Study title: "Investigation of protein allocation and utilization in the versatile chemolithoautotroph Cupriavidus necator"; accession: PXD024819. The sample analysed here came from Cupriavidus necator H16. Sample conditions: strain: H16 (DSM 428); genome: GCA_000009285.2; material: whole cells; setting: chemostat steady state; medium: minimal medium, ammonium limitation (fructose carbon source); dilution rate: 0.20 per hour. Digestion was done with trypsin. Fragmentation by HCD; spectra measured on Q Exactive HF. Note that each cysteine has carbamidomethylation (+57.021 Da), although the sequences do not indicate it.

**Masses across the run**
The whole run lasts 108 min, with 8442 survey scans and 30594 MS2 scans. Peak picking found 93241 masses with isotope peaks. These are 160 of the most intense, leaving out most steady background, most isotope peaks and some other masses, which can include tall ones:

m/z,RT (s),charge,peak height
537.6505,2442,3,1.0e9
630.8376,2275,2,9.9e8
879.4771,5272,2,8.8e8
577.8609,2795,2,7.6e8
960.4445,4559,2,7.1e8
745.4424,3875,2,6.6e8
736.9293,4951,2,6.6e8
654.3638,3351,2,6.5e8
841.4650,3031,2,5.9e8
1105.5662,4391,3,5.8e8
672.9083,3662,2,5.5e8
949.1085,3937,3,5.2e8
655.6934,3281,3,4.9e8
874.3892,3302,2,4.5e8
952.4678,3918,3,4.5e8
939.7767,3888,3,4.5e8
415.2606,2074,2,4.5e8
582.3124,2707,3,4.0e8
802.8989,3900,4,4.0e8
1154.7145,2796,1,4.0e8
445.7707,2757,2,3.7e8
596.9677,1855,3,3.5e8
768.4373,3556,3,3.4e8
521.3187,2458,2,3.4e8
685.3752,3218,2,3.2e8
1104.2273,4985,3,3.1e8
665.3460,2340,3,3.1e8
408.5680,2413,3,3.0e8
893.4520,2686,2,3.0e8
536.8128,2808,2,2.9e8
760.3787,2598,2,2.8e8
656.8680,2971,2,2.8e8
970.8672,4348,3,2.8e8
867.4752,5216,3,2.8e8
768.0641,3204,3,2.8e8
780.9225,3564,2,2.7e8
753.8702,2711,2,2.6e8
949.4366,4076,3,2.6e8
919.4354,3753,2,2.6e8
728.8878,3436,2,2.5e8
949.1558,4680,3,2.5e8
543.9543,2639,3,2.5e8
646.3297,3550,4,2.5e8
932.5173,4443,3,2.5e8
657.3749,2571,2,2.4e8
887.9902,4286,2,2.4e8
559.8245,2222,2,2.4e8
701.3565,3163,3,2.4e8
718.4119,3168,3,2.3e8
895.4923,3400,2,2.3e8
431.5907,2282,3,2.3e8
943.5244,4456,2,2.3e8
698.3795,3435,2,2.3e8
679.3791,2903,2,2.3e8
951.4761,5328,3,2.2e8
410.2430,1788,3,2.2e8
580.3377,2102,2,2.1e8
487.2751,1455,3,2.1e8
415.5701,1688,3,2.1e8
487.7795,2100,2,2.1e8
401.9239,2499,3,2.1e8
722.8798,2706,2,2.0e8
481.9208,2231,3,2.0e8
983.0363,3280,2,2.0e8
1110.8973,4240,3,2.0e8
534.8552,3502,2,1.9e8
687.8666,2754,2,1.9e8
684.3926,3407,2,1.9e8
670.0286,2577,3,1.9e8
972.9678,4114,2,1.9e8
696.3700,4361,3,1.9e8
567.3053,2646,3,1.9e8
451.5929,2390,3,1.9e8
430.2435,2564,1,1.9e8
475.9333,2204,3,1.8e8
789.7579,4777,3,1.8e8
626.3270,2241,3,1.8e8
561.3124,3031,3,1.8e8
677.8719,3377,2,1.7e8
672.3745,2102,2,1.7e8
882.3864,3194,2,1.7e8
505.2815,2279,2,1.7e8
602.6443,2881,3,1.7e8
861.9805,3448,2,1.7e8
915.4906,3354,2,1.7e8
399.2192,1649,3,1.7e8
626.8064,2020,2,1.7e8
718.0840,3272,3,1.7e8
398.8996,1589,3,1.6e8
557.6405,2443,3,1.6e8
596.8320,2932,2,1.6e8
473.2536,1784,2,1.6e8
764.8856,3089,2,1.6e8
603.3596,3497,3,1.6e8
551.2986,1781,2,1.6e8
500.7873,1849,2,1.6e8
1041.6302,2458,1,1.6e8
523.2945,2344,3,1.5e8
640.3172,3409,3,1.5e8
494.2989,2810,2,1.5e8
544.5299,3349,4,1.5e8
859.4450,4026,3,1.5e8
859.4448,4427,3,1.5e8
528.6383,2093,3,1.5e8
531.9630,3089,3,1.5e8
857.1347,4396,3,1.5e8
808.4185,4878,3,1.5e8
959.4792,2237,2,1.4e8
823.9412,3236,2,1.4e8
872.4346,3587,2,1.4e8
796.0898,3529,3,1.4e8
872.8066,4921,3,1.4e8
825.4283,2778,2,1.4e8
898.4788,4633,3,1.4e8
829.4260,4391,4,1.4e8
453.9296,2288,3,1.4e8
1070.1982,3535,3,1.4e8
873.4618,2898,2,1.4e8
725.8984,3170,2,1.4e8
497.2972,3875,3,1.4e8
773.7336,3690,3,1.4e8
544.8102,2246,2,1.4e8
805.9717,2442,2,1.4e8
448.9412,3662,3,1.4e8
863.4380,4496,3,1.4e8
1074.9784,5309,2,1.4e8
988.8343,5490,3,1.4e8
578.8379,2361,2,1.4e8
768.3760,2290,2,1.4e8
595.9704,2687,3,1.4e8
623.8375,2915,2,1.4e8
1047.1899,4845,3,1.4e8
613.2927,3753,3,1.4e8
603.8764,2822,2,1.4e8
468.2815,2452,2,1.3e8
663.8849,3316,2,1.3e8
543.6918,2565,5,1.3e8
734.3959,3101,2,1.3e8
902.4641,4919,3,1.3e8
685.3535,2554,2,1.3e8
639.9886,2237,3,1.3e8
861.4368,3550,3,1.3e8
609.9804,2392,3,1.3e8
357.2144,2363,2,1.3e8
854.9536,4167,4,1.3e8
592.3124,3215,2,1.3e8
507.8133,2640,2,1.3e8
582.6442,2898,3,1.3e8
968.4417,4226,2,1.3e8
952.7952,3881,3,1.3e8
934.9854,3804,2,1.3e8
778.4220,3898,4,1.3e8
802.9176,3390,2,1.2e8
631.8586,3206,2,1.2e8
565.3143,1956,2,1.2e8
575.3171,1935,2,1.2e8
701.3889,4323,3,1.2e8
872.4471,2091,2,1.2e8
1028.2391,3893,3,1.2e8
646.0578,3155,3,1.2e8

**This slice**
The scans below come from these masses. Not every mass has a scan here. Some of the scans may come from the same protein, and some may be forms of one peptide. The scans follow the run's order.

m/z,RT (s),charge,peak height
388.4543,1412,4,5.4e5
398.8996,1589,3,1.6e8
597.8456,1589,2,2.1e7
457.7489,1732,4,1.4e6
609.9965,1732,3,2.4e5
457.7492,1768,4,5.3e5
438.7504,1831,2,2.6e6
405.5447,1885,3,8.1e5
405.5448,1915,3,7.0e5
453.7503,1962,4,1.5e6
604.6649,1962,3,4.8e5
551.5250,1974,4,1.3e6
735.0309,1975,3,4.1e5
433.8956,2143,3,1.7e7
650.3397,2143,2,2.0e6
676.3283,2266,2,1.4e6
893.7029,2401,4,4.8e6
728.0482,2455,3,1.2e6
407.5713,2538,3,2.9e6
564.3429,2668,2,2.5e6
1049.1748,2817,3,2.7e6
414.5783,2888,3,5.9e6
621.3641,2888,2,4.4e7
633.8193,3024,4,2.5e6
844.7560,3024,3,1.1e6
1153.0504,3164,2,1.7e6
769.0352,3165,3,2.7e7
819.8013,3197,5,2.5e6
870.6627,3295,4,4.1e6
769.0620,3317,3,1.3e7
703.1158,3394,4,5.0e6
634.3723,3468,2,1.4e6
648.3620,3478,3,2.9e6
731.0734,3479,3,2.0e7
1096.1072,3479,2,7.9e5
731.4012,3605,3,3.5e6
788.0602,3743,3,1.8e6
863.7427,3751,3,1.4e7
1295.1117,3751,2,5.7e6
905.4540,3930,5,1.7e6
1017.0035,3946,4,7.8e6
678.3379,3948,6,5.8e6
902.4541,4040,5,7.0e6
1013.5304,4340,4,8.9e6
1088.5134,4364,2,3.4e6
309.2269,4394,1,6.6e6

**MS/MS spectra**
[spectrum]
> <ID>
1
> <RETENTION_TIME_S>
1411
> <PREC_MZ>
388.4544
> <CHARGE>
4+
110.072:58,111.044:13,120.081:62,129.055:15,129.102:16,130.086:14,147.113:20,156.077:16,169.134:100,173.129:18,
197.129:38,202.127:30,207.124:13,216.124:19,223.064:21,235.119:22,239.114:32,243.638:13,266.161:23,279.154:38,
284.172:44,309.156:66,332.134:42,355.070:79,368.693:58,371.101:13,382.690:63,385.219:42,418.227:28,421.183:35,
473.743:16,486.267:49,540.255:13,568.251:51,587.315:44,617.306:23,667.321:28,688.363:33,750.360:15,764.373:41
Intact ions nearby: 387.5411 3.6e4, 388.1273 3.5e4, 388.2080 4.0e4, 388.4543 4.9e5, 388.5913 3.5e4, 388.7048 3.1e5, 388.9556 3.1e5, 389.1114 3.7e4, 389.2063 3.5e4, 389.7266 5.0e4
Likeliest peptide: PVPHADFVTTTTHK
ID confidence: confident
Next best: none in contention
Assigned peaks: a2 169.134, b6^2 309.156, b7^2 382.690, immonium F 120.081, immonium H 110.072, PHADF internal 568.251, y4 486.267, y2 284.172, y5 587.315, y3 385.219, b7 764.373, b2 197.129, PHAD internal 421.183, y6 688.363, TH internal 239.114, PHADFV internal 667.321, y2-H2O 266.161, b6 617.306, PH internal 235.119, y1 147.113, b4^2 216.124, y1-H2O 129.102, b9-H2O^2 473.743, y1-NH3 130.086, y4^2 243.638, PH-CO internal 207.124

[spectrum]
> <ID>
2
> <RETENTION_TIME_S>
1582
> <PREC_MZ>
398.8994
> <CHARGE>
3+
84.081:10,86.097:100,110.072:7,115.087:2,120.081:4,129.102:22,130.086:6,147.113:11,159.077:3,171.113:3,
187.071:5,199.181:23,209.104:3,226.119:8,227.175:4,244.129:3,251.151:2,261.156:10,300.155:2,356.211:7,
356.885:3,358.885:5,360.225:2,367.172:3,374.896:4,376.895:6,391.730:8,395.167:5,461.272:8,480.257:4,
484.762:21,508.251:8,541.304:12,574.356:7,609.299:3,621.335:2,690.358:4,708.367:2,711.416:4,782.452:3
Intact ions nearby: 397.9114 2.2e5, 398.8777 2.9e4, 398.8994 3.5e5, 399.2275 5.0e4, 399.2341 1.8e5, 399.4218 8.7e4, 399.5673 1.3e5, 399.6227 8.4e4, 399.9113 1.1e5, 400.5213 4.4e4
Likeliest peptide: ILGEAHITVNK
ID confidence: confident
Next best: none in contention
Assigned peaks: immonium L/I 86.097, a2 199.181, y1-H2O 129.102, y9^2 484.762, y10^2 541.304, y1 147.113, immonium K-NH3 84.081, y2 261.156, y7^2 391.730, y4 461.272, y5 574.356, y6^2 356.211, immonium H 110.072, y1-NH3 130.086, GEAH internal 395.167, GE internal 187.071, y6 711.416, b2 227.175, y2-NH3 244.129, LG internal 171.113, GE-CO internal 159.077, y7 782.452, AH internal 209.104, b6 621.335, LGE internal 300.155, y3 360.225, HI internal 251.151

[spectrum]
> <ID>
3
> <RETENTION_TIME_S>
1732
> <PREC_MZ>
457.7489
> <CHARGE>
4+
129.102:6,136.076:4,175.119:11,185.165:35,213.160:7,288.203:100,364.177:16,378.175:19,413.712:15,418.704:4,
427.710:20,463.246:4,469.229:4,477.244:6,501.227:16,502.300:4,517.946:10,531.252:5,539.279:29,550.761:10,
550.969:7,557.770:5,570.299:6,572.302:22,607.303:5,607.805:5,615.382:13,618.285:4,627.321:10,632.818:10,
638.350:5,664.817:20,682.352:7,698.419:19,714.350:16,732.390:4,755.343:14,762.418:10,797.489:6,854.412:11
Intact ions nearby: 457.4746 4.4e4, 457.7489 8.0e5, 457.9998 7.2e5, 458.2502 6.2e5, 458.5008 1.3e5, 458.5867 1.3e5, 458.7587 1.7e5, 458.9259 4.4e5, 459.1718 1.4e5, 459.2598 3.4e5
Likeliest peptide: IVSGRTESHVM(ox)LVDLR
ID confidence: confident
Next best: none in contention
Assigned peaks: y2 288.203, a2 185.165, y14^3 539.279, y15^3 572.302, y6-CH4SO 698.419, y5 615.382, y1 175.119, y6 762.418, b2 213.160, y7-CH4SO 797.489, b11^2+i 607.805, b11^2 607.303, y4 502.300

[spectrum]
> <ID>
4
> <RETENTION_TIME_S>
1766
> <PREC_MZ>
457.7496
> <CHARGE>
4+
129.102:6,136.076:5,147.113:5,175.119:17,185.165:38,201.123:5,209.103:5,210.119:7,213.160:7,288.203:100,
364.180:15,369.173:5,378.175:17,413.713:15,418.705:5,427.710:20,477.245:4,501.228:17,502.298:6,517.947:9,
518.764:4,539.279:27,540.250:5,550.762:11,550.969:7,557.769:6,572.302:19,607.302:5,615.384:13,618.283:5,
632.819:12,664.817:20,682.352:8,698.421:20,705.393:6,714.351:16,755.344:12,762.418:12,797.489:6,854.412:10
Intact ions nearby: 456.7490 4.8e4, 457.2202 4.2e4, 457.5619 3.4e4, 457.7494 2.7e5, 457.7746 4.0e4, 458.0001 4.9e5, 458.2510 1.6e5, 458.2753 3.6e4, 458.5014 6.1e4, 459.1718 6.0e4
Same precursor as scan 3. Shared peaks include scan 3's b11^2, y1, y2, y4, y5, y6, y14^3 and y15^3.
Likeliest peptide: IVSGRTESHVM(ox)LVDLR
ID confidence: probable
Next best: none in contention
Assigned peaks: y2 288.203, a2 185.165, y14^3 539.279, y6-CH4SO 698.421, y15^3 572.302, y1 175.119, y5 615.384, y6 762.418, b2 213.160, y7-CH4SO 797.489, y4 502.298, b11^2 607.302

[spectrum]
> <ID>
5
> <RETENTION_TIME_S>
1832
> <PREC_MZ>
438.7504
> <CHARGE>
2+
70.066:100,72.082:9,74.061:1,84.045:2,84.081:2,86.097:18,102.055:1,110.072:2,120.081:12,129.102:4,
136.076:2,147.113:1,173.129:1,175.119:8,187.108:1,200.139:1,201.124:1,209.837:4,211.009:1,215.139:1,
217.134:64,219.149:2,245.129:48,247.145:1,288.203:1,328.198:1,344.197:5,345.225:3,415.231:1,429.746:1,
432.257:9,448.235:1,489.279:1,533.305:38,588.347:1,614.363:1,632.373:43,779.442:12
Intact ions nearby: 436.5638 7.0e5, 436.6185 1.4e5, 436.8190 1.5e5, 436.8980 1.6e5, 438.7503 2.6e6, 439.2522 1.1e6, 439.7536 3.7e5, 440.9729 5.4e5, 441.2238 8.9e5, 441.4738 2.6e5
Likeliest peptide: PFVTSGIR
ID confidence: confident
Next best: none in contention
Assigned peaks: immonium P 70.066, a2 217.134, b2 245.129, y6 632.373, y5 533.305, immonium L/I 86.097, y7 779.442, immonium F 120.081, immonium V 72.082, y4 432.257, y1 175.119, b3 344.197, y3 345.225, FV-CO internal 219.149, parent-H2O^2 429.746, immonium T 74.061, y6-H2O 614.363, y3-NH3 328.198, VT internal 201.124, y4-NH3 415.231, y2 288.203, VT-CO internal 173.129, FV internal 247.145

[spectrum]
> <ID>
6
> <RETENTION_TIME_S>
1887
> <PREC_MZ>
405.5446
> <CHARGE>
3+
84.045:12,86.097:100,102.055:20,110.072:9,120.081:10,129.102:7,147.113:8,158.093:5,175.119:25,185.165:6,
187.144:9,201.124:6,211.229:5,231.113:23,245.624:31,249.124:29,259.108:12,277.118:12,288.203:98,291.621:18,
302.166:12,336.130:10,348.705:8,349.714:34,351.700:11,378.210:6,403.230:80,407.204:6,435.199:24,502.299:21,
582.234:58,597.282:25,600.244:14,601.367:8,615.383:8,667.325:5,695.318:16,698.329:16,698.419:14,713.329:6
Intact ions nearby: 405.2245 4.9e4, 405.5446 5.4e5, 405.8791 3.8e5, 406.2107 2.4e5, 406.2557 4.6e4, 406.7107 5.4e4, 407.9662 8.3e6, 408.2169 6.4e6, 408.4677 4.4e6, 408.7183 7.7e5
Relative to scan 3, this peptide measures about 613.35 Da lighter. Recurring here: scan 3's y1, y2, y4 and y5.
Likeliest peptide: ESHVM(ox)LVDLR
ID confidence: confident
Next best: none in contention
Assigned peaks: immonium L/I 86.097, y2 288.203, y3 403.230, b5-H2O 582.234, y1 175.119, b4-H2O 435.199, y4 502.299, a1 102.055, b5-H2O^2 291.621, b6-H2O 695.318, y6-CH4SO 698.419, b5 600.244, immonium E-H2O 84.045, b3-H2O 336.130, immonium H 110.072, y5 615.383, b6 713.329, y1-NH3 158.093

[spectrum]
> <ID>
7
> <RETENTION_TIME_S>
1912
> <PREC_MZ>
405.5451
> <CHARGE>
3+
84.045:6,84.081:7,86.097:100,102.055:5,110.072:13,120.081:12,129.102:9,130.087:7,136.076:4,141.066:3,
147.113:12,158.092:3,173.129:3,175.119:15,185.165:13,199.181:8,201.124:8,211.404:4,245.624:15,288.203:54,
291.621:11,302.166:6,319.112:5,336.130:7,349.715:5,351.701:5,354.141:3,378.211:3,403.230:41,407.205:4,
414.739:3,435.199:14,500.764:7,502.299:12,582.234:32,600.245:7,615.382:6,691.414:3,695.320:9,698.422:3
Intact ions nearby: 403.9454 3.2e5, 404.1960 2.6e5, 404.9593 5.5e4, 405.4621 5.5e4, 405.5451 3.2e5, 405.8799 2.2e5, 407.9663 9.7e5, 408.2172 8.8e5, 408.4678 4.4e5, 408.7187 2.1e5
Same precursor as scan 6 and at about the same time. Recurring here: that scan's b5, y1, y2, y3, y4 and y5.
Likeliest peptide: ESHVM(ox)LVDLR
ID confidence: confident
Next best: none in contention
Assigned peaks: immonium L/I 86.097, y2 288.203, y3 403.230, b5-H2O 582.234, y1 175.119, b4-H2O 435.199, immonium H 110.072, y4 502.299, b5-H2O^2 291.621, b6-H2O 695.320, b5 600.245, b3-H2O 336.130, immonium E-H2O 84.045, y5 615.382, a1 102.055, y1-NH3 158.092, y6-CH4SO 698.422, b3 354.141

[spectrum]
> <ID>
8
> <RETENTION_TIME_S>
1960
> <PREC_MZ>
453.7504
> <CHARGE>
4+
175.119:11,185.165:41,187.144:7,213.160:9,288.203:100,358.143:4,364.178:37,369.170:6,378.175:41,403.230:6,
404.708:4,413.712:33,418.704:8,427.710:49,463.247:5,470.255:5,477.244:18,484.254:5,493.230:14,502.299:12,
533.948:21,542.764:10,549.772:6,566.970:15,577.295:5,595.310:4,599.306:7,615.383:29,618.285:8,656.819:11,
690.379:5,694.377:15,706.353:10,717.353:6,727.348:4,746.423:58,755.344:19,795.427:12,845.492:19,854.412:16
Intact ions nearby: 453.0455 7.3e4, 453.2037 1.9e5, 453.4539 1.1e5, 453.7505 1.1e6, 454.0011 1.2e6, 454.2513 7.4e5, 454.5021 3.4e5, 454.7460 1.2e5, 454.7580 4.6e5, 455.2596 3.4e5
Relative to scan 3, this peptide measures about 15.99 Da lighter. Shared peaks include scan 3's b2, y1, y2, y4 and y5. Moved by the same mass, divided by the ion's charge: scan 3's b11^2 to 599.306, y6 to 746.423, y14^3 to 533.948, y15^3 to 566.970.
Likeliest peptide: IVSGRTESHVMLVDLR
ID confidence: confident
Next best: none in contention
Assigned peaks: y2 288.203, y6 746.423, a2 185.165, y5 615.383, y14^3 533.948, y7 845.492, y15^3 566.970, y4 502.299, y1 175.119, b2 213.160, b11^2 599.306, y3 403.230, b9^2 484.254

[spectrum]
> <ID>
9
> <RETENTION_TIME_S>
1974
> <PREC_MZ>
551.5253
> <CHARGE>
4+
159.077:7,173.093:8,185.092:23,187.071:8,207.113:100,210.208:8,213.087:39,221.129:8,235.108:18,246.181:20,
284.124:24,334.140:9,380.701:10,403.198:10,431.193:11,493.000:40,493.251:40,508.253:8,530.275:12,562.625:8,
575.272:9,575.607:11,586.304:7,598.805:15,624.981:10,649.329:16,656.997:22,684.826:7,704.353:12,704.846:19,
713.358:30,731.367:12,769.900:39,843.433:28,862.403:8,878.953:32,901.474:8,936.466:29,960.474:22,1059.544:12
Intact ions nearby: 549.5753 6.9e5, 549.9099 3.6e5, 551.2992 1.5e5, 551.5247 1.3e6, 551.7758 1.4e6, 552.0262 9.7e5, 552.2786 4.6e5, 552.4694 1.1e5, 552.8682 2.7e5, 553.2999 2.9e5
Likeliest peptide: AYPDAFIQTHVAENRDEVK
ID confidence: confident
Next best: none in contention
Assigned peaks: a2 207.113, y17^4+i 493.251, y17^4 493.000, y13^2 769.900, PD internal 213.087, y15^2 878.953, y12^2 713.358, y16^2 936.466, y14^2 843.433, PDA internal 284.124, PD-CO internal 185.092, y8 960.474, y17^3 656.997, y2 246.181, y12-NH3^2 704.846, b2 235.108, y11^2 649.329, y10^2 598.805, y12-H2O^2 704.353, y9^2 530.275, y9 1059.544, PDAF internal 431.193, y6^2 380.701, DAF internal 334.140, y14^3 562.625, DA internal 187.071, DA-CO internal 159.077, y15^3 586.304

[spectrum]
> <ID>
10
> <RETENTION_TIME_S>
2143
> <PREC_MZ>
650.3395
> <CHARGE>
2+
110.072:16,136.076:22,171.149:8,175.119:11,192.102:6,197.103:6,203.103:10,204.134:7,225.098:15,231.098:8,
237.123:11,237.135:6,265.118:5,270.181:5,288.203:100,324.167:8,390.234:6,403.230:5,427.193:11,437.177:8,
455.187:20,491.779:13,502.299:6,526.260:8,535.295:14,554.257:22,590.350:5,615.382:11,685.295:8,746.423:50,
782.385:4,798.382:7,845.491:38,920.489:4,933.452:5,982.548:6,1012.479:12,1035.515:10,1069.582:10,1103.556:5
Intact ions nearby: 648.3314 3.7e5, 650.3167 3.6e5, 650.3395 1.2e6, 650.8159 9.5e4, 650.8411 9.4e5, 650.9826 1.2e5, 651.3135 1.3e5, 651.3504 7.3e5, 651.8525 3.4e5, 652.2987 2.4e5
Relative to scan 8, the neutral mass is about 512.31 Da lighter. Shared peaks include that scan's y1, y2, y3, y4, y5, y6 and y7.
Likeliest peptide: TESHVMLVDLR
ID confidence: confident
Next best: none in contention
Assigned peaks: y2 288.203, y6 746.423, y7 845.491, b5 554.257, b4 455.187, immonium H 110.072, SH internal 225.098, y9^2 535.295, y8^2 491.779, b9 1012.479, y5 615.382, a4 427.193, y1 175.119, y9 1069.582, a2 203.103, b6 685.295, a5 526.260, SHV internal 324.167, b4-H2O 437.177, b2 231.098, b7 798.382, SH-CO internal 197.103, y8 982.548, HV internal 237.135, y4 502.299, y3 403.230

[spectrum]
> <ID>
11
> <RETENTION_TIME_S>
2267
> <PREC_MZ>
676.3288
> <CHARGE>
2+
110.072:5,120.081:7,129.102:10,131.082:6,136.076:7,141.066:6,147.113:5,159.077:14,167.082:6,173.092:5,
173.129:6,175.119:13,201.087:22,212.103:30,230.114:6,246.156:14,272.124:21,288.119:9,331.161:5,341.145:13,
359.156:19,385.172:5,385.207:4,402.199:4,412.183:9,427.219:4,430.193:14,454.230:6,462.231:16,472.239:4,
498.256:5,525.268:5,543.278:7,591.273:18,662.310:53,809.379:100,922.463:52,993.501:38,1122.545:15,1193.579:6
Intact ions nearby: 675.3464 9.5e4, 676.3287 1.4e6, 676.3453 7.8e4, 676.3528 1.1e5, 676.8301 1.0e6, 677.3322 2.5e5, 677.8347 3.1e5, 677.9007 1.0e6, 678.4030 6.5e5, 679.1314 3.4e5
Likeliest peptide: ASAEALFAESEAR
ID confidence: confident
Next best: none in contention
Assigned peaks: y7 809.379, y6 662.310, y8 922.463, y9 993.501, b3-H2O 212.103, AE internal 201.087, AEA internal 272.124, b4 359.156, y5 591.273, y4 462.231, y10 1122.545, b5 430.193, b2 159.077, y2 246.156, b4-H2O 341.145, y1 175.119, SAE internal 288.119, b5-H2O 412.183, b6 543.278, immonium F 120.081, a2 131.082, y11 1193.579, b2-H2O 141.066, b3 230.114, b6-H2O 525.268, a4 331.161, AE-CO internal 173.092, AEAL internal 385.207, a5 402.199

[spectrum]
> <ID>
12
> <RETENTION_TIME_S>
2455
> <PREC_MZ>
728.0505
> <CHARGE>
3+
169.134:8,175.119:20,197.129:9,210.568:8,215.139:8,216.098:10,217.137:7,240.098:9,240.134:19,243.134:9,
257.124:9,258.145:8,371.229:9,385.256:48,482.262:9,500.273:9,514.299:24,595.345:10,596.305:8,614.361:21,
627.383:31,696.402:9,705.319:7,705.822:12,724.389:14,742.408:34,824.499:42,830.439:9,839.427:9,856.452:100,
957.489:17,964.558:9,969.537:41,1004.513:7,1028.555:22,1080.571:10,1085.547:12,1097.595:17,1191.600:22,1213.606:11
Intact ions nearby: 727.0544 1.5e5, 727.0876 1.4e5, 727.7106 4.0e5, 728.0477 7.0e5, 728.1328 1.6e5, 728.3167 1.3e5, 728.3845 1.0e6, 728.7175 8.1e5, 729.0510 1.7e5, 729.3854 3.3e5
Likeliest peptide: EKLELESQQQINDLEPIR
ID confidence: confident
Next best: none in contention
Assigned peaks: y7 856.452, y3 385.256, y8 969.537, y5 627.383, y4 514.299, y1 175.119, b2-H2O 240.134, y9 1097.595, b8 957.489, b6-H2O 724.389, b9 1085.547, b10 1213.606, y9-NH3 1080.571, SQ internal 216.098, b5-H2O 595.345, b3 371.229, b4 500.273, QQ internal 257.124, LE internal 243.134, b4-H2O 482.262, y7-NH3 839.427, LE-CO internal 215.139, b2 258.145, b17^2 1004.513

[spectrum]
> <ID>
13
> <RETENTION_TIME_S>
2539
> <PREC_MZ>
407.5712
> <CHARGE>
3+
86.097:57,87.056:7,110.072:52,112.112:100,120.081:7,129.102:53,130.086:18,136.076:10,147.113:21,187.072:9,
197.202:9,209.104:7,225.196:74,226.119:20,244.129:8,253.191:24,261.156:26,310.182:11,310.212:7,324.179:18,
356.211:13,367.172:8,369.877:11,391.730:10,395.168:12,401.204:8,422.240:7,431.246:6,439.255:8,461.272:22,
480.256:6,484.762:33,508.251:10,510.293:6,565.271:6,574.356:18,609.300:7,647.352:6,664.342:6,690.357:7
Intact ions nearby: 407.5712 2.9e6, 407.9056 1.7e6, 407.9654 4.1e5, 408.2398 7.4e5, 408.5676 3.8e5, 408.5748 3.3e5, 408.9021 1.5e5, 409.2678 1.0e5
Against scan 2, the neutral mass is about 26.02 Da heavier. Recurring here: scan 2's y1, y2, y4, y5, y6^2, y7^2 and y9^2. Moved by the same mass: that scan's b2 to 253.191, b6 to 647.352.
Likeliest peptide: (+26)-ILGEAHITVNK
ID confidence: probable
Next best: none in contention
Assigned peaks: a1 112.112, a2 225.196, immonium L/I 86.097, y1-H2O 129.102, immonium H 110.072, y9^2 484.762, y2 261.156, b2 253.191, y4 461.272, y1 147.113, y1-NH3 130.086, b6^2 324.179, y5 574.356, y6^2 356.211, GEAH internal 395.168, y7^2 391.730, GE internal 187.072, y2-NH3 244.129, b4 439.255, b8-H2O^2 422.240, b3 310.212, immonium N 87.056, AH internal 209.104, b6 647.352, b5 510.293, b8^2 431.246

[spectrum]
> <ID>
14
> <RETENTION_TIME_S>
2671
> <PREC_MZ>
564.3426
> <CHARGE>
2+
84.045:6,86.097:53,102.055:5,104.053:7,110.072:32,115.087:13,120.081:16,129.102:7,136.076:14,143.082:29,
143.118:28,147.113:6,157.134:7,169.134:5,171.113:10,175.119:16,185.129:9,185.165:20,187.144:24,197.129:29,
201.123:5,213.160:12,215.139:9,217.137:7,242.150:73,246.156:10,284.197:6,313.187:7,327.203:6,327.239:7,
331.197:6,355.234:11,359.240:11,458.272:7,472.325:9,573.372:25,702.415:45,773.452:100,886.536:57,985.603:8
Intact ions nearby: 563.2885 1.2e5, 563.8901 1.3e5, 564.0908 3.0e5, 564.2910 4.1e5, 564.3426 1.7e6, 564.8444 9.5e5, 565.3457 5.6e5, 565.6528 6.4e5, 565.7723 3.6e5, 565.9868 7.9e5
Likeliest peptide: AAVLAETLIAR
ID confidence: confident
Next best: none in contention
Assigned peaks: y7 773.452, b3 242.150, y8 886.536, immonium L/I 86.097, y6 702.415, b2 143.082, TL-H2O internal 197.129, AV-CO internal 143.118, y5 573.372, TL-CO internal 187.144, VL-CO internal 185.165, y1 175.119, a2 115.087, VL internal 213.160, b4 355.234, y3 359.240, AV internal 171.113, y2 246.156, y4 472.325, TL internal 215.139, LA internal 185.129, y9 985.603, LA-CO internal 157.134, a4 327.239, AVL internal 284.197, immonium E-H2O 84.045, immonium E 102.055

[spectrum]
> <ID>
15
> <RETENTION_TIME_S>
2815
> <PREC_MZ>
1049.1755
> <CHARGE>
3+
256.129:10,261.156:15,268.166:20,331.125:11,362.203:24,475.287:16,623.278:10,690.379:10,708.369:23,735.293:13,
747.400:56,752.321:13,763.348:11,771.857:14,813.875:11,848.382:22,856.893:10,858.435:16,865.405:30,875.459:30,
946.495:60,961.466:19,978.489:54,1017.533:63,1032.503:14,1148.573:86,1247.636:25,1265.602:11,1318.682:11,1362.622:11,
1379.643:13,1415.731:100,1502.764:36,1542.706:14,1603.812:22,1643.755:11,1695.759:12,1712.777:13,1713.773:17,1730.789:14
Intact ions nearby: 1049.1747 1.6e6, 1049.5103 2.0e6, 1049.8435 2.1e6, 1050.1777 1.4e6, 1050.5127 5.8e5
Likeliest peptide: QEDHIELIASENYTSPAVMAAQGSQLTNK
ID confidence: confident
Next best: none in contention
Assigned peaks: y14 1415.731, y11 1148.573, y10 1017.533, y9 946.495, y7 747.400, b8 978.489, y15 1502.764, y8 875.459, b7 865.405, y12 1247.636, y3 362.203, y14^2 708.369, b7-NH3 848.382, y16 1603.812, PAV internal 268.166, b8-NH3 961.466, b15-NH3 1713.773, y8-NH3 858.435, y4 475.287, y2 261.156, b13^2 771.857, b13 1542.706, b15 1730.789, b9-NH3 1032.503, b12 1379.643, b15-H2O 1712.777, b6 752.321, b6-NH3 735.293, b12-NH3 1362.622, b13-NH3^2 763.348, b14 1643.755, SEN internal 331.125, b14-NH3^2 813.875, b11 1265.602, y13 1318.682, b5 623.278, SPA internal 256.129, y6 690.379, b15-H2O^2 856.893

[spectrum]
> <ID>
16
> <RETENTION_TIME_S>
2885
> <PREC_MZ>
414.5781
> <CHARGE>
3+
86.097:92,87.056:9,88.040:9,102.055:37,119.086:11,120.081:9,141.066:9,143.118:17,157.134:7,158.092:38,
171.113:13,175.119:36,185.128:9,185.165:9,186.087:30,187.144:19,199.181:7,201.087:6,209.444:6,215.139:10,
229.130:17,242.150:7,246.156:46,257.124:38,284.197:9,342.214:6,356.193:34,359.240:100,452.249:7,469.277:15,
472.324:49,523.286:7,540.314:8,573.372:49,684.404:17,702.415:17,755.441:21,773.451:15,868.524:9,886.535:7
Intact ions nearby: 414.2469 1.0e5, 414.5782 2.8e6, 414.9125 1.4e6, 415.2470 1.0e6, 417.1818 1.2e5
Relative to scan 14, the neutral mass is about 114.04 Da heavier. Shared peaks include scan 14's y1, y2, y3, y4, y5, y6, y7 and y8. Shifted by that mass: that scan's b2 to 257.124 (b3 here), b3 to 356.193 (b4 here), b4 to 469.277 (b5 here).
Likeliest peptide: NAAVLAETLIAR
ID confidence: confident
Next best: none in contention
Assigned peaks: y3 359.240, immonium L/I 86.097, y5 573.372, y4 472.324, y2 246.156, b3 257.124, a2 158.092, immonium E 102.055, y1 175.119, b4 356.193, b2 186.087, y7-H2O 755.441, TL-CO internal 187.144, y6-H2O 684.404, y6 702.415, AV-CO internal 143.118, a3 229.130, y7 773.451, b5 469.277, AV internal 171.113, TL internal 215.139, LA internal 185.128, a1 87.056, AVL internal 284.197, y8-H2O 868.524, b6 540.314, LA-CO internal 157.134, b5-NH3 452.249, AAV internal 242.150, y8 886.535, b6-NH3 523.286, AE internal 201.087, y3-NH3 342.214

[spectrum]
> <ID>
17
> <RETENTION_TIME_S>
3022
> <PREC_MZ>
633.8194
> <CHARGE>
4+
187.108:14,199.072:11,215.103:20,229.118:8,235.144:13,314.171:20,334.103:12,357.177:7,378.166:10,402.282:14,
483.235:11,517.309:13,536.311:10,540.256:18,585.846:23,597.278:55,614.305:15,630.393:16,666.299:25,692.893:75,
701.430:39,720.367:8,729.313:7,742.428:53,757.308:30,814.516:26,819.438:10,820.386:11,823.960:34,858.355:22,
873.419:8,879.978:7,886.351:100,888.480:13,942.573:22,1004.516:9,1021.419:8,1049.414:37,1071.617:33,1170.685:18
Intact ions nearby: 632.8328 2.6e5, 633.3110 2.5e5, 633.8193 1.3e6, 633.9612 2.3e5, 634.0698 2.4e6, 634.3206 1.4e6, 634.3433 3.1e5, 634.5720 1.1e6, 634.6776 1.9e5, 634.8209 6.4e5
Likeliest peptide: RYYGGCEYVDVVEQLAIDRVK
ID confidence: confident
Next best: none in contention
Assigned peaks: b7 886.351, y12^2 692.893, b5 597.278, y13^2 742.428, y6 701.430, b8 1049.414, y14^2 823.960, y9 1071.617, b6 757.308, y7 814.516, y10^2 585.846, y8 942.573, a7 858.355, VD internal 215.103, VDV internal 314.171, b4 540.256, y10 1170.685, y5 630.393, y3 402.282, VD-CO internal 187.108, y4 517.309, y15^2 888.480, b3 483.235, y9^2 536.311, YVD internal 378.166, VE internal 229.118, a8 1021.419, a6 729.313, VEQ internal 357.177

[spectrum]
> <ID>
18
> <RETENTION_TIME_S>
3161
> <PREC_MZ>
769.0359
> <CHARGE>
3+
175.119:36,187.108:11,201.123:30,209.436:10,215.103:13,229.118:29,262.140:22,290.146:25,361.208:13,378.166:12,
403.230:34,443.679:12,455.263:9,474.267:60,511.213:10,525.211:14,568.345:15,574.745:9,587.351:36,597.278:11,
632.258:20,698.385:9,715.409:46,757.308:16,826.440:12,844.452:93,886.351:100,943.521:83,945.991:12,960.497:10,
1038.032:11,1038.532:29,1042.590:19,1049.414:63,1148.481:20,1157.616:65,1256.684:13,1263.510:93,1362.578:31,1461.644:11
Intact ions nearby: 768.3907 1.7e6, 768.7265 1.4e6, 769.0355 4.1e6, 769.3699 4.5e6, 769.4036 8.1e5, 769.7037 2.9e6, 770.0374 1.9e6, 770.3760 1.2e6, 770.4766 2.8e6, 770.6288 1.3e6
Relative to scan 17, this peptide measures about 227.16 Da lighter. Shared peaks include scan 17's b5, b6, b7 and b8. Shifted by that mass: that scan's y3 to 175.119 (y1 here), y4 to 290.146 (y2 here), y5 to 403.230 (y3 here), y6 to 474.267 (y4 here), y7 to 587.351 (y5 here).
Likeliest peptide: RYYGGCEYVDVVEQLAIDR
ID confidence: confident
Next best: none in contention
Assigned peaks: b7 886.351, y7 844.452, b10 1263.510, y8 943.521, y10 1157.616, b8 1049.414, y4 474.267, y6 715.409, y5 587.351, y1 175.119, y3 403.230, b11 1362.578, VE-CO internal 201.123, VE internal 229.118, y2 290.146, b10^2 632.258, b9 1148.481, y9 1042.590, b6 757.308, b8^2 525.211, VD internal 215.103, y11 1256.684, b7^2 443.679, y7-H2O 826.440, YVD internal 378.166, b5 597.278, b12 1461.644, VD-CO internal 187.108, y6-NH3 698.385, b9^2 574.745

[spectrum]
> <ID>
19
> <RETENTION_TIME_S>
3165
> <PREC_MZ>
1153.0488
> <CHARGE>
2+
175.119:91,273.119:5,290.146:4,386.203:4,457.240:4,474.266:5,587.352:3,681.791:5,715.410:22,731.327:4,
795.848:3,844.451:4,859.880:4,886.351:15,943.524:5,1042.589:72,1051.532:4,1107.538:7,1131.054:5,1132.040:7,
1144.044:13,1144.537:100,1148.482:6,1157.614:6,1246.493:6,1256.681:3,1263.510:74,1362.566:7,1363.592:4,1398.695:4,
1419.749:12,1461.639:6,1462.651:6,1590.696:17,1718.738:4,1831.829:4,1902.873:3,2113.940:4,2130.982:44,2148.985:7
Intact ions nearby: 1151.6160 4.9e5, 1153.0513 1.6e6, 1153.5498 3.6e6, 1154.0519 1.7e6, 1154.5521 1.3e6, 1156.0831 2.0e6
The same neutral mass as scan 18, at another charge and at about the same time. Recurring here: that scan's y4, y5, y6, y7, y8, y9, y10 and y11.
Likeliest peptide: RYYGGCEYVDVVEQLAIDR
ID confidence: confident
Next best: none in contention
Assigned peaks: parent-NH3^2 1144.537, y1 175.119, b10 1263.510, y9 1042.589, b18 2130.982, y6 715.410, b13 1590.696, b7 886.351, parent-H2O^2 1144.044, y12 1419.749, y18 2148.985, b11 1362.566, b12+i 1462.651, b10-NH3 1246.493, b9 1148.482, b12 1461.639, y10 1157.614, y2-NH3 273.119, y4 474.266, b11^2 681.791, y8 943.524, b12^2 731.327, b14 1718.738, b18-NH3 2113.940, y7 844.451, y2 290.146, y4-NH3 457.240, y3-NH3 386.203, b14^2 859.880, b15 1831.829, y11 1256.681, y5 587.352, b16 1902.873, b13^2 795.848

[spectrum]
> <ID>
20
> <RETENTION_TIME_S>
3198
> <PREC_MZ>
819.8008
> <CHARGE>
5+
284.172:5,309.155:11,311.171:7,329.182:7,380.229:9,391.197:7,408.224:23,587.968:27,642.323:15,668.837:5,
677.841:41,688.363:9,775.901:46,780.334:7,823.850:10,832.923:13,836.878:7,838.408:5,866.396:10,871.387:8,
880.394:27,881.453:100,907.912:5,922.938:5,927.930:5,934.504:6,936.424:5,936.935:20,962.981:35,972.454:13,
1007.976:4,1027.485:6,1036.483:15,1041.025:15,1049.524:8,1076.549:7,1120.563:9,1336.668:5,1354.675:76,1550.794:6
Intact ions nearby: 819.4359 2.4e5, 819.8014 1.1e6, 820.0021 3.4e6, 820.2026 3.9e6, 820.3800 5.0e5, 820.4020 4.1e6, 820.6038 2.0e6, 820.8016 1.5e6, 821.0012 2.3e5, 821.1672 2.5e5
Likeliest peptide: SIGAYFM(ox)VDM(ox)AHYAGLIAAGVYPNPVPHADFVTTTTHK
ID confidence: probable
Next best: none in contention
Assigned peaks: y16^2 881.453, y12 1354.675, y14^2 775.901, y12^2 677.841, y17^2 962.981, y16^3 587.968, b16^2 880.394, PNPV internal 408.224, b17^2 936.935, y17^3 642.323, y19^2 1041.025, b20^2 1036.483, y15^2 832.923, b18^2 972.454, PNP internal 309.155, b15^2 823.850, y6 688.363, y10 1120.563, b16-H2O^2 871.387, y9 1049.524, AGVY internal 391.197, b4-H2O 311.171, b4 329.182, y20^2 1076.549, y14 1550.794, y8 934.504, b20-H2O^2 1027.485, b17-H2O^2 927.930, y2 284.172, y12-H2O^2 668.837, b19^2 1007.976

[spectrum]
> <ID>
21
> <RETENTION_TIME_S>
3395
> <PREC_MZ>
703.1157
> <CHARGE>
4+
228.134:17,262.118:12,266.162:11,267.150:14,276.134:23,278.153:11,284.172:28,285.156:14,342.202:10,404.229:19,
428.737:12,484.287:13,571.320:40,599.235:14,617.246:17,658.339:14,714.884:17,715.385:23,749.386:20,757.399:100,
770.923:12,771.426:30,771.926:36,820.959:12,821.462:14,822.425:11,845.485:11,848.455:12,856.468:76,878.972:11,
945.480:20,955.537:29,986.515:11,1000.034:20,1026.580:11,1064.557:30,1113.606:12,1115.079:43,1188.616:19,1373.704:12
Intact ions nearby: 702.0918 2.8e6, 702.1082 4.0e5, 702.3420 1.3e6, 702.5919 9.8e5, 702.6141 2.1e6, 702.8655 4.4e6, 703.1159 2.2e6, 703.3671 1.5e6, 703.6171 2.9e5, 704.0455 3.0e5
Likeliest peptide: GVAGFFTEELLRN(deam)GTTSAVVWSTVHK selected as M+2
ID confidence: probable
Next best: none in contention
Assigned peaks: y6 757.399, y7 856.468, y20^2 1115.079, y5 571.320, y19^2 1064.557, y8 955.537, y2 284.172, AGF internal 276.134, y18^2 1000.034, y21^2 1188.616, b3 228.134, b4 285.156, y4 484.287, y10 1113.606, y7^2 428.737, y9 1026.580, y16^2 878.972, y2-H2O 266.162, y15^2 822.425

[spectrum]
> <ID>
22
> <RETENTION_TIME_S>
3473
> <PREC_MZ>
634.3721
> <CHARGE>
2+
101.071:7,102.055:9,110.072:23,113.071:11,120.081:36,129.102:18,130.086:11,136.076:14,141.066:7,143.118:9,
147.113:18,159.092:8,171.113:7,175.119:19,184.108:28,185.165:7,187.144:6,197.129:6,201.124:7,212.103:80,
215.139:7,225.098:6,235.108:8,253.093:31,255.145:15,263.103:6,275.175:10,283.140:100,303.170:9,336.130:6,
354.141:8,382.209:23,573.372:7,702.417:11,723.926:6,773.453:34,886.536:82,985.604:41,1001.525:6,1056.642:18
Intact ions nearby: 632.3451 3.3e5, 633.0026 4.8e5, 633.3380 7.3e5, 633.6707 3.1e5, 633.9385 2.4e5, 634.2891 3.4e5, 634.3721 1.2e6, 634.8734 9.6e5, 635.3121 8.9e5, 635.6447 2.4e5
Relative to scan 16, this peptide measures about 26.02 Da heavier. Shared peaks include scan 16's y1, y5, y6, y7 and y8. Shifted by that mass: that scan's b2 to 212.103, b3 to 283.140, b4 to 382.209.
Likeliest peptide: (+26)-NAAVLAETLIAR
ID confidence: probable
Next best: none in contention
Assigned peaks: b3 283.140, y8 886.536, b2 212.103, y9 985.604, y7 773.453, a2 184.108, b4 382.209, y1 175.119, y10 1056.642, a3 255.145, a1 113.071, y6 702.417, AV-CO internal 143.118, immonium E 102.055, y5 573.372, b1 141.066, TL internal 215.139, AV internal 171.113, TL-H2O internal 197.129, TL-CO internal 187.144

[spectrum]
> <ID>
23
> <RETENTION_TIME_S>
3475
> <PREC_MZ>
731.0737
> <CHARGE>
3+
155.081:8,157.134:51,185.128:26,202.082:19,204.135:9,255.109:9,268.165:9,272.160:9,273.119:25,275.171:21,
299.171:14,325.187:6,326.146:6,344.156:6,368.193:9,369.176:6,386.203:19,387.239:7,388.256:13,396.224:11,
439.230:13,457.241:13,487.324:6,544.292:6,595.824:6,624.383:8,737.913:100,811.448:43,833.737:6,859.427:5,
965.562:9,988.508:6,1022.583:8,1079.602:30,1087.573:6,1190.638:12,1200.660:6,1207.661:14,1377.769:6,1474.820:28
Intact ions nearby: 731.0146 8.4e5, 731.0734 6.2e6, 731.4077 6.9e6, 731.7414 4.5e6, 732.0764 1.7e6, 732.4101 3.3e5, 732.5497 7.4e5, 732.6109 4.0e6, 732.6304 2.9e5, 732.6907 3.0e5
Likeliest peptide: AINSAIFPGIQGGPLMHVIAGK
ID confidence: confident
Next best: none in contention
Assigned peaks: y15^2 737.913, a2 157.134, y16^2 811.448, y11 1079.602, y15 1474.820, b2 185.128, NSA internal 273.119, y3 275.171, NS internal 202.082, b4 386.203, y12 1207.661, b3 299.171, b5-H2O 439.230, y4 388.256, b5 457.241, y12-NH3 1190.638, PGIQ internal 396.224, y9 965.562, b4-H2O 368.193, NSA-H2O internal 255.109, SAI internal 272.160, y2 204.135, PGI internal 268.165, y6 624.383, PG internal 155.081, y10 1022.583, y14 1377.769, b4-NH3 369.176, GGPL internal 325.187, y5 487.324, y12-NH3^2 595.824

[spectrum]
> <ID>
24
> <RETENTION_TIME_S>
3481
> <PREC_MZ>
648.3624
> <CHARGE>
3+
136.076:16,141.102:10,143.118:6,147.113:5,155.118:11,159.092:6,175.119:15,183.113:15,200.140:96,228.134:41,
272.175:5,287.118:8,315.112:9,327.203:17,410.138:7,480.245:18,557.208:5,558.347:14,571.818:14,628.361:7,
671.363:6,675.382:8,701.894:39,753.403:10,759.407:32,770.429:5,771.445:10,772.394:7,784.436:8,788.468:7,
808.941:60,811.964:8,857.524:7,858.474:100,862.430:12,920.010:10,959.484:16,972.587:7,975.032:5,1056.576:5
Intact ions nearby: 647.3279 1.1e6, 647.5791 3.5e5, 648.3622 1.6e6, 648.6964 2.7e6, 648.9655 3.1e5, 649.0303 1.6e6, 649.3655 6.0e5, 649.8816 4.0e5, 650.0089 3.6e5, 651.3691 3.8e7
Likeliest peptide: NIVVDFLGTTLPDNLRR
ID confidence: confident
Next best: none in contention
Assigned peaks: b8 858.474, a2 200.140, y14^2 808.941, b2 228.134, y12^2 701.894, y13^2 759.407, b3 327.203, y1 175.119, y4 558.347, y10^2 571.818, y6-NH3 753.403, y11^2 628.361, y6 770.429
Probably mixed in: MDYFIPGCPPDGDAIFK, 3+, precursor 648.30. Ions: y1 147.113, b3 410.138, b4 557.208, y8 862.430, y9 959.484

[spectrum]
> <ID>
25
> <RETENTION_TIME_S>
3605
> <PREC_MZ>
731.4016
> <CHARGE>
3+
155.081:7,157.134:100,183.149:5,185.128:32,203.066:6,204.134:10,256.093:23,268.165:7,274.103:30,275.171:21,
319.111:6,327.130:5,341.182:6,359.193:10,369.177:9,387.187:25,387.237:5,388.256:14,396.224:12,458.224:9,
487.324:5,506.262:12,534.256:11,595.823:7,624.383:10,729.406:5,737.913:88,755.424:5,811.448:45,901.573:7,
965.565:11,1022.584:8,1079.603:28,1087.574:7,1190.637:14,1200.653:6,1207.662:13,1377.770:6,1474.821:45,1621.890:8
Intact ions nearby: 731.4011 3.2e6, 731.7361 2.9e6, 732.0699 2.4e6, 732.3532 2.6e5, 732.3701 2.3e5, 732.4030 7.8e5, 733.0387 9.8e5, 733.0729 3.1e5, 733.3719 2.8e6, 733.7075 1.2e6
Against scan 23, this peptide measures about 0.98 Da heavier. The peaks in common include scan 23's y9, y10, y11, y12, y14, y15, y15^2 and y16^2. Shifted by that mass: scan 23's b4 to 387.187, b5 to 458.224.
Likeliest peptide: AIN(deam)SAIFPGIQGGPLMHVIAGK
ID confidence: probable
Next best: none in contention
Assigned peaks: a2 157.134, y15^2 737.913, y15 1474.821, y16^2 811.448, b2 185.128, N(deam)SA internal 274.103, y11 1079.603, b4 387.187, N(deam)SA-H2O internal 256.093, y3 275.171, y4 388.256, y12-NH3 1190.637, y12 1207.662, PGIQ internal 396.224, y9 965.565, y2 204.134, a4 359.193, y6 624.383, b5 458.224, b4-H2O 369.177, y10 1022.584, y16 1621.890, PG internal 155.081, PGI internal 268.165, y12-NH3^2 595.823, y14 1377.770, N(deam)S internal 203.066, y7 755.424, y5 487.324, y15-NH3^2 729.406

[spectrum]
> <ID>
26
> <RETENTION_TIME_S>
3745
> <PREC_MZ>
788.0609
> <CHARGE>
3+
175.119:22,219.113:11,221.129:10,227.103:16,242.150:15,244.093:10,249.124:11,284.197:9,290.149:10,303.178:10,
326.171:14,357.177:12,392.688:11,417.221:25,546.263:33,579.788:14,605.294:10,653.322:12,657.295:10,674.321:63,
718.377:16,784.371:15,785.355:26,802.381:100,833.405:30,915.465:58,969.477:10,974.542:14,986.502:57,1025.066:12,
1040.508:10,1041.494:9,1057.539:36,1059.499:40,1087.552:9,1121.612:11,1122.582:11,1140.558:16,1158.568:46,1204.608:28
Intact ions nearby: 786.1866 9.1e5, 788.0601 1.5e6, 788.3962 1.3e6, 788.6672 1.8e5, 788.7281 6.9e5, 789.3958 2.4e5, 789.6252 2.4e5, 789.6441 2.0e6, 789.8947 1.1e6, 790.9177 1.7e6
Likeliest peptide: FTIDQIDPEVFAAIQQENQR
ID confidence: confident
Next best: none in contention
Assigned peaks: y6 802.381, y5 674.321, y7 915.465, y8 986.502, b10 1158.568, b9 1059.499, y9 1057.539, y4 546.263, b7 833.405, y10 1204.608, y6-NH3 785.355, y3 417.221, y1 175.119, PE internal 227.103, b6 718.377, b10-H2O 1140.558, QI internal 242.150, y6-H2O 784.371, IDP internal 326.171, IDQ internal 357.177, b2 249.124, FA internal 219.113, y6-H2O^2 392.688, b5 605.294, a2 221.129, y5-NH3 657.295, y9-NH3 1040.508, y8-NH3 969.477, DQ internal 244.093, y2 303.178, FAA internal 290.149, b9-H2O 1041.494

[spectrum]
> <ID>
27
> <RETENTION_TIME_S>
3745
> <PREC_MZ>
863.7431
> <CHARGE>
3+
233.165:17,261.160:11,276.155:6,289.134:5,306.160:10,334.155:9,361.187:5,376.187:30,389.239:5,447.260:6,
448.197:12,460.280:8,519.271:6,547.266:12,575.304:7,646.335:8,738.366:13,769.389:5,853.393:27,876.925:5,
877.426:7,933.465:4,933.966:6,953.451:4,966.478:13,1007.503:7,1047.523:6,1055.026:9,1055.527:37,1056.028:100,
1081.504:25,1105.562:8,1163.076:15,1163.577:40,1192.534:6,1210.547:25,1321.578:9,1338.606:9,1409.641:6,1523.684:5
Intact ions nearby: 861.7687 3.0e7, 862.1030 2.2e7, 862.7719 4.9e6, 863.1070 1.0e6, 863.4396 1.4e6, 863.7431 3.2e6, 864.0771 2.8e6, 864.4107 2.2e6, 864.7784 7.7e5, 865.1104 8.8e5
Likeliest peptide: WFNVVSYGLNAQEDIDYDALEK
ID confidence: confident
Next best: none in contention
Assigned peaks: y7 853.393, y10 1210.547, y9 1081.504, y6 738.366, y8 966.478, b3 448.197, b4 547.266, a2 306.160, b2 334.155, y11-NH3 1321.578, y11 1338.606, b5 646.335, y4 460.280, y5 575.304, a4 519.271, y12 1409.641, y10-H2O 1192.534, y2 276.155, y13 1523.684, y3 389.239, FNV internal 361.187, b8 953.451

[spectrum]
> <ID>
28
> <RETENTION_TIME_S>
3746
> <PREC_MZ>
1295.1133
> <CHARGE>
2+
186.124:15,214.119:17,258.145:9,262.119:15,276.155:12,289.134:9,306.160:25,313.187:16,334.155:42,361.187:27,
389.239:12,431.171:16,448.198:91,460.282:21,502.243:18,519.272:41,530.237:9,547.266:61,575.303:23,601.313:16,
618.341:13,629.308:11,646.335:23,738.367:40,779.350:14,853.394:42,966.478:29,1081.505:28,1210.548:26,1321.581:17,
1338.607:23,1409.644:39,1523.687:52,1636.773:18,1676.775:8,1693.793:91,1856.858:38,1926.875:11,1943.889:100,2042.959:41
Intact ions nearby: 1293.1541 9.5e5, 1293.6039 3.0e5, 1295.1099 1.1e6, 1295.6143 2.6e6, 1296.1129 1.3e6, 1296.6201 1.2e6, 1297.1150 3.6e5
Same neutral mass as scan 27, in a different charge state and at about the same time. Recurring here: scan 27's y6, y7, y8, y9, y10, y11, y12 and y13.
Likeliest peptide: WFNVVSYGLNAQEDIDYDALEK
ID confidence: confident
Next best: none in contention
Assigned peaks: y17 1943.889, y15 1693.793, b3 448.198, b4 547.266, y13 1523.687, b2 334.155, y7 853.394, a4 519.272, y18 2042.959, y6 738.367, y12 1409.644, y16 1856.858, y8 966.478, y9 1081.505, FNV internal 361.187, y10 1210.548, a2 306.160, b5 646.335, y5 575.303, y11 1338.607, y14 1636.773, NV internal 214.119, y11-NH3 1321.581, b3-NH3 431.171, NVV internal 313.187, FN internal 262.119, NV-CO internal 186.124, a5 618.341, y2 276.155, y3 389.239, y17-NH3 1926.875, b5-NH3 629.308, y2-H2O 258.145, b4-NH3 530.237, y15-NH3 1676.775

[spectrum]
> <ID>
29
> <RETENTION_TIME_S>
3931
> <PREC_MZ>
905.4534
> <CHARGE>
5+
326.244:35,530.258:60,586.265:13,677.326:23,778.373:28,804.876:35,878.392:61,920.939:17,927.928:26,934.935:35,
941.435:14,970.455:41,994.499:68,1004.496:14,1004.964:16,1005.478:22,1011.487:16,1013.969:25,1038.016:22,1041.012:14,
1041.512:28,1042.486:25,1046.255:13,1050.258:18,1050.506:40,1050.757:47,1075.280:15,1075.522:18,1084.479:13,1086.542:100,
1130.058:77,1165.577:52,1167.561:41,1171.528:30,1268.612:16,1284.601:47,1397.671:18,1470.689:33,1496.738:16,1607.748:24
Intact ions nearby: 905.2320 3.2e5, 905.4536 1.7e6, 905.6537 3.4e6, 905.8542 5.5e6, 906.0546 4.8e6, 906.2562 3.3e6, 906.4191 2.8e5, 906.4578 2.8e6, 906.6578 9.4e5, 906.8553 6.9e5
Likeliest peptide: LIVPGFIDTHVHYPQTDM(ox)IASPSPGLLHWLETYTFPEER
ID confidence: probable
Next best: none in contention
Assigned peaks: y18^2 1086.542, y19^2 1130.058, y16^2 994.499, y4 530.258, y20^2 1165.577, y10 1284.601, b3 326.244, y11 1470.689, y9 1171.528, y6 778.373, b18^2+i 1041.512, y8 1042.486, y12 1607.748, y5 677.326, y17^2 1038.016, b18^2 1041.012, y7 941.435, y9^2 586.265

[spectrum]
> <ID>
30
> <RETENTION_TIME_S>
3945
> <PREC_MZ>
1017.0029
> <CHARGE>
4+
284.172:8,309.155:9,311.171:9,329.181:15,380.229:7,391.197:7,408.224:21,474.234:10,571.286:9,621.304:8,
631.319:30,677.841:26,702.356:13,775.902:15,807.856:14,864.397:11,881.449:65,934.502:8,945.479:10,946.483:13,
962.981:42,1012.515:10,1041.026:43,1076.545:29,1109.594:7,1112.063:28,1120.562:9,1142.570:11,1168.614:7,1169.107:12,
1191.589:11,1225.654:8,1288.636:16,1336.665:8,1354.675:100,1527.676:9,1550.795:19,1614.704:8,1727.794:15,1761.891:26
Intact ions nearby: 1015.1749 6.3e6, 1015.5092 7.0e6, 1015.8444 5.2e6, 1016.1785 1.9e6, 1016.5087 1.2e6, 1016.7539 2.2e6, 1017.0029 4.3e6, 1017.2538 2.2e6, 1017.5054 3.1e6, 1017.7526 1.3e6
Likeliest peptide: SIGAYFMVDMAHYAGLIAAGVYPNPVPHADFVTTTTHK selected as M+2
ID confidence: probable
Next best: none in contention
Assigned peaks: y12 1354.675, y16^2 881.449, y19^2 1041.026, y17^2 962.981, y20^2 1076.545, y21^2 1112.063, y12^2 677.841, y16 1761.891, PNPV internal 408.224, y14 1550.795, b4 329.181, y14^2 775.902, b16 1727.794, b15^2 807.856, y22^2+i 1169.107, b16^2 864.397, b5-H2O 474.234, y18^2 1012.515, PNP internal 309.155, b4-H2O 311.171, y10 1120.562, b15 1614.704, y8 934.502, y12-H2O 1336.665, y2 284.172, b6-H2O 621.304, y22^2 1168.614, AGVY internal 391.197

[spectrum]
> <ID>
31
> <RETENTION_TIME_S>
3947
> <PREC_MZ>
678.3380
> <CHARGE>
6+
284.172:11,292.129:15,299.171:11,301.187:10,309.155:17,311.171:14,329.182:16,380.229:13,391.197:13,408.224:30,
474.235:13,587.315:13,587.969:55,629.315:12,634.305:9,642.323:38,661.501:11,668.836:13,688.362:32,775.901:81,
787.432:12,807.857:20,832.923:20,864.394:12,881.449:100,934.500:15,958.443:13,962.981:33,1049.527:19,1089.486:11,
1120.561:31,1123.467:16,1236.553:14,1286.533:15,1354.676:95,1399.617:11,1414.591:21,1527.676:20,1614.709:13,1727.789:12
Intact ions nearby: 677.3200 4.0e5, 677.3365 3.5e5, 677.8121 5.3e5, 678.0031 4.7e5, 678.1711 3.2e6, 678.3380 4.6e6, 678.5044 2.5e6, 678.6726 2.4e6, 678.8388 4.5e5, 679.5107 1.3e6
Likeliest peptide: SIGAYFMVDMAHYAGLIAAGVYPNPVPHADFVTTTTHK selected as M+2
ID confidence: probable
Next best: none in contention
Assigned peaks: y16^2 881.449, y12 1354.676, y14^2 775.901, y16^3 587.969, y17^3 642.323, y17^2 962.981, y6 688.362, y10 1120.561, PNPV internal 408.224, b15^2 807.857, y15^2 832.923, y9 1049.527, PNP internal 309.155, b4 329.182, GAY internal 292.129, y8 934.500, b4-H2O 311.171, AGVY internal 391.197, y12-H2O^2 668.836, b15 1614.709, y5 587.315, b5-H2O 474.235, b16^2 864.394, b16 1727.789, y7 787.432, y11^2 629.315, AAGV internal 299.171, y2 284.172, a4 301.187

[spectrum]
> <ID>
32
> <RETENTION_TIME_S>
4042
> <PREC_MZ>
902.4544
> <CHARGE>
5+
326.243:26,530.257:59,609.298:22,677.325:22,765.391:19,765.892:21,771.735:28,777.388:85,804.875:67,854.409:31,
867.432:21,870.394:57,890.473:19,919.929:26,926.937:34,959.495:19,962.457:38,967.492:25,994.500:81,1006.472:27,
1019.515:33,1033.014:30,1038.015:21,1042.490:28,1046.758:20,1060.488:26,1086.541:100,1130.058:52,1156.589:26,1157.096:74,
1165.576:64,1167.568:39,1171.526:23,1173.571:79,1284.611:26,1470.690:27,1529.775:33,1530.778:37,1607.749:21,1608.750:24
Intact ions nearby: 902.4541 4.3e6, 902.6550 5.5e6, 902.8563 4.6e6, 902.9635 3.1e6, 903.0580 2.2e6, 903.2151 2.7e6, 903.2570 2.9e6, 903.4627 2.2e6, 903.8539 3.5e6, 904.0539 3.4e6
Likeliest peptide: LIVPGFIDTHVHYPQTDMIASPSPGLLHWLETYTFPEER selected as M+1
ID confidence: probable
Next best: none in contention
Assigned peaks: y18^2 1086.541, y20^3 777.388, y16^2 994.500, y20^2 1165.576, y4 530.257, y19^2 1130.058, b18^2 1033.014, y8 1042.490, y11 1470.690, y10 1284.611, b3 326.243, b17^2 967.492, y12+i 1608.750, y9 1171.526, y5 677.325, y17^2 1038.015, y12 1607.749

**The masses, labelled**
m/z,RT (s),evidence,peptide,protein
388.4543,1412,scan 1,PVPHADFVTTTTHK,glyA
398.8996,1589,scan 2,ILGEAHITVNK,glyA
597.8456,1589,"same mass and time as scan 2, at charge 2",ILGEAHITVNK,glyA
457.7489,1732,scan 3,IVSGRTESHVM(ox)LVDLR,glyA
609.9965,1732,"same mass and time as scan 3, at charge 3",IVSGRTESHVM(ox)LVDLR,glyA
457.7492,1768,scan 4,IVSGRTESHVM(ox)LVDLR,glyA
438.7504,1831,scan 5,PFVTSGIR,glyA
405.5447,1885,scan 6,ESHVM(ox)LVDLR,glyA
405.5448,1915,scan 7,ESHVM(ox)LVDLR,glyA
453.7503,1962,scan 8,IVSGRTESHVMLVDLR,glyA
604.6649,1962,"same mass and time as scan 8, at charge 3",IVSGRTESHVMLVDLR,glyA
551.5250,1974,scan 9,AYPDAFIQTHVAENRDEVK,guaD
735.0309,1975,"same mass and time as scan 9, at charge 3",AYPDAFIQTHVAENRDEVK,guaD
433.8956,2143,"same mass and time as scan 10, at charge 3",TESHVMLVDLR,glyA
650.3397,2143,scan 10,TESHVMLVDLR,glyA
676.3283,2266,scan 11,ASAEALFAESEAR,guaD
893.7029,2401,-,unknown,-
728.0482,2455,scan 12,EKLELESQQQINDLEPIR,pilQ2
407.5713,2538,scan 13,(+26)-ILGEAHITVNK,glyA
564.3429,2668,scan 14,AAVLAETLIAR,glyA
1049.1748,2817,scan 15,QEDHIELIASENYTSPAVMAAQGSQLTNK,glyA
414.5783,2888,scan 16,NAAVLAETLIAR,glyA
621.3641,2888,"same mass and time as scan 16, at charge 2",NAAVLAETLIAR,glyA
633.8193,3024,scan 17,RYYGGCEYVDVVEQLAIDRVK,glyA
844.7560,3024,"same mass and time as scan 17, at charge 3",RYYGGCEYVDVVEQLAIDRVK,glyA
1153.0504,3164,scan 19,RYYGGCEYVDVVEQLAIDR,glyA
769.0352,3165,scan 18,RYYGGCEYVDVVEQLAIDR,glyA
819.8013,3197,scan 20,SIGAYFM(ox)VDM(ox)AHYAGLIAAGVYPNPVPHADFVTTTTHK,glyA
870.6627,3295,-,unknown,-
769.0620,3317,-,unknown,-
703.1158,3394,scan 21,GVAGFFTEELLRN(deam)GTTSAVVWSTVHK selected as M+2,guaD
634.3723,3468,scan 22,(+26)-NAAVLAETLIAR,glyA
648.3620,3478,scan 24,NIVVDFLGTTLPDNLRR,pilQ2
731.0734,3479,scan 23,AINSAIFPGIQGGPLMHVIAGK,glyA
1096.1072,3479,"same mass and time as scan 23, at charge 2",AINSAIFPGIQGGPLMHVIAGK,glyA
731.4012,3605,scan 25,AIN(deam)SAIFPGIQGGPLMHVIAGK,glyA
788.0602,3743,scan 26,FTIDQIDPEVFAAIQQENQR,glyA
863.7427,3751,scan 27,WFNVVSYGLNAQEDIDYDALEK,glyA
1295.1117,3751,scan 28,WFNVVSYGLNAQEDIDYDALEK,glyA
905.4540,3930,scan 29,LIVPGFIDTHVHYPQTDM(ox)IASPSPGLLHWLETYTFPEER,guaD
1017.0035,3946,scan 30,SIGAYFMVDMAHYAGLIAAGVYPNPVPHADFVTTTTHK selected as M+2,glyA
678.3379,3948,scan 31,SIGAYFMVDMAHYAGLIAAGVYPNPVPHADFVTTTTHK selected as M+2,glyA
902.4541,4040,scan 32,LIVPGFIDTHVHYPQTDMIASPSPGLLHWLETYTFPEER selected as M+1,guaD
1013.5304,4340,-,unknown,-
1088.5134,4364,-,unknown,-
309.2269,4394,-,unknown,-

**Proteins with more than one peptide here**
- Scans 1, 2, 3, 4, 5, 6, 7, 8, 10, 13, 14, 15, 16, 17, 18, 19, 20, 22, 23, 25, 26, 27, 28, 30 and 31: 15 peptides of Serine hydroxymethyltransferase (glyA, Q0K7W0). These scans cover residues 7-55, 64-84, 140-161, 193-230, 249-270, 292-303, 307-322, 334-344 and 354-361 of its 415 residues.
- Scans 9, 11, 21, 29 and 32: 4 peptides of Guanine deaminase (guaD, Q0KCW6). These scans cover residues 73-111, 121-159 and 228-246 of its 440 residues.
- Scans 12 and 24: 2 peptides of Type IV pilus biogenesis and competence protein PilQ (pilQ2, Q0K667). These scans cover residues 196-212 and 358-375 of its 706 residues.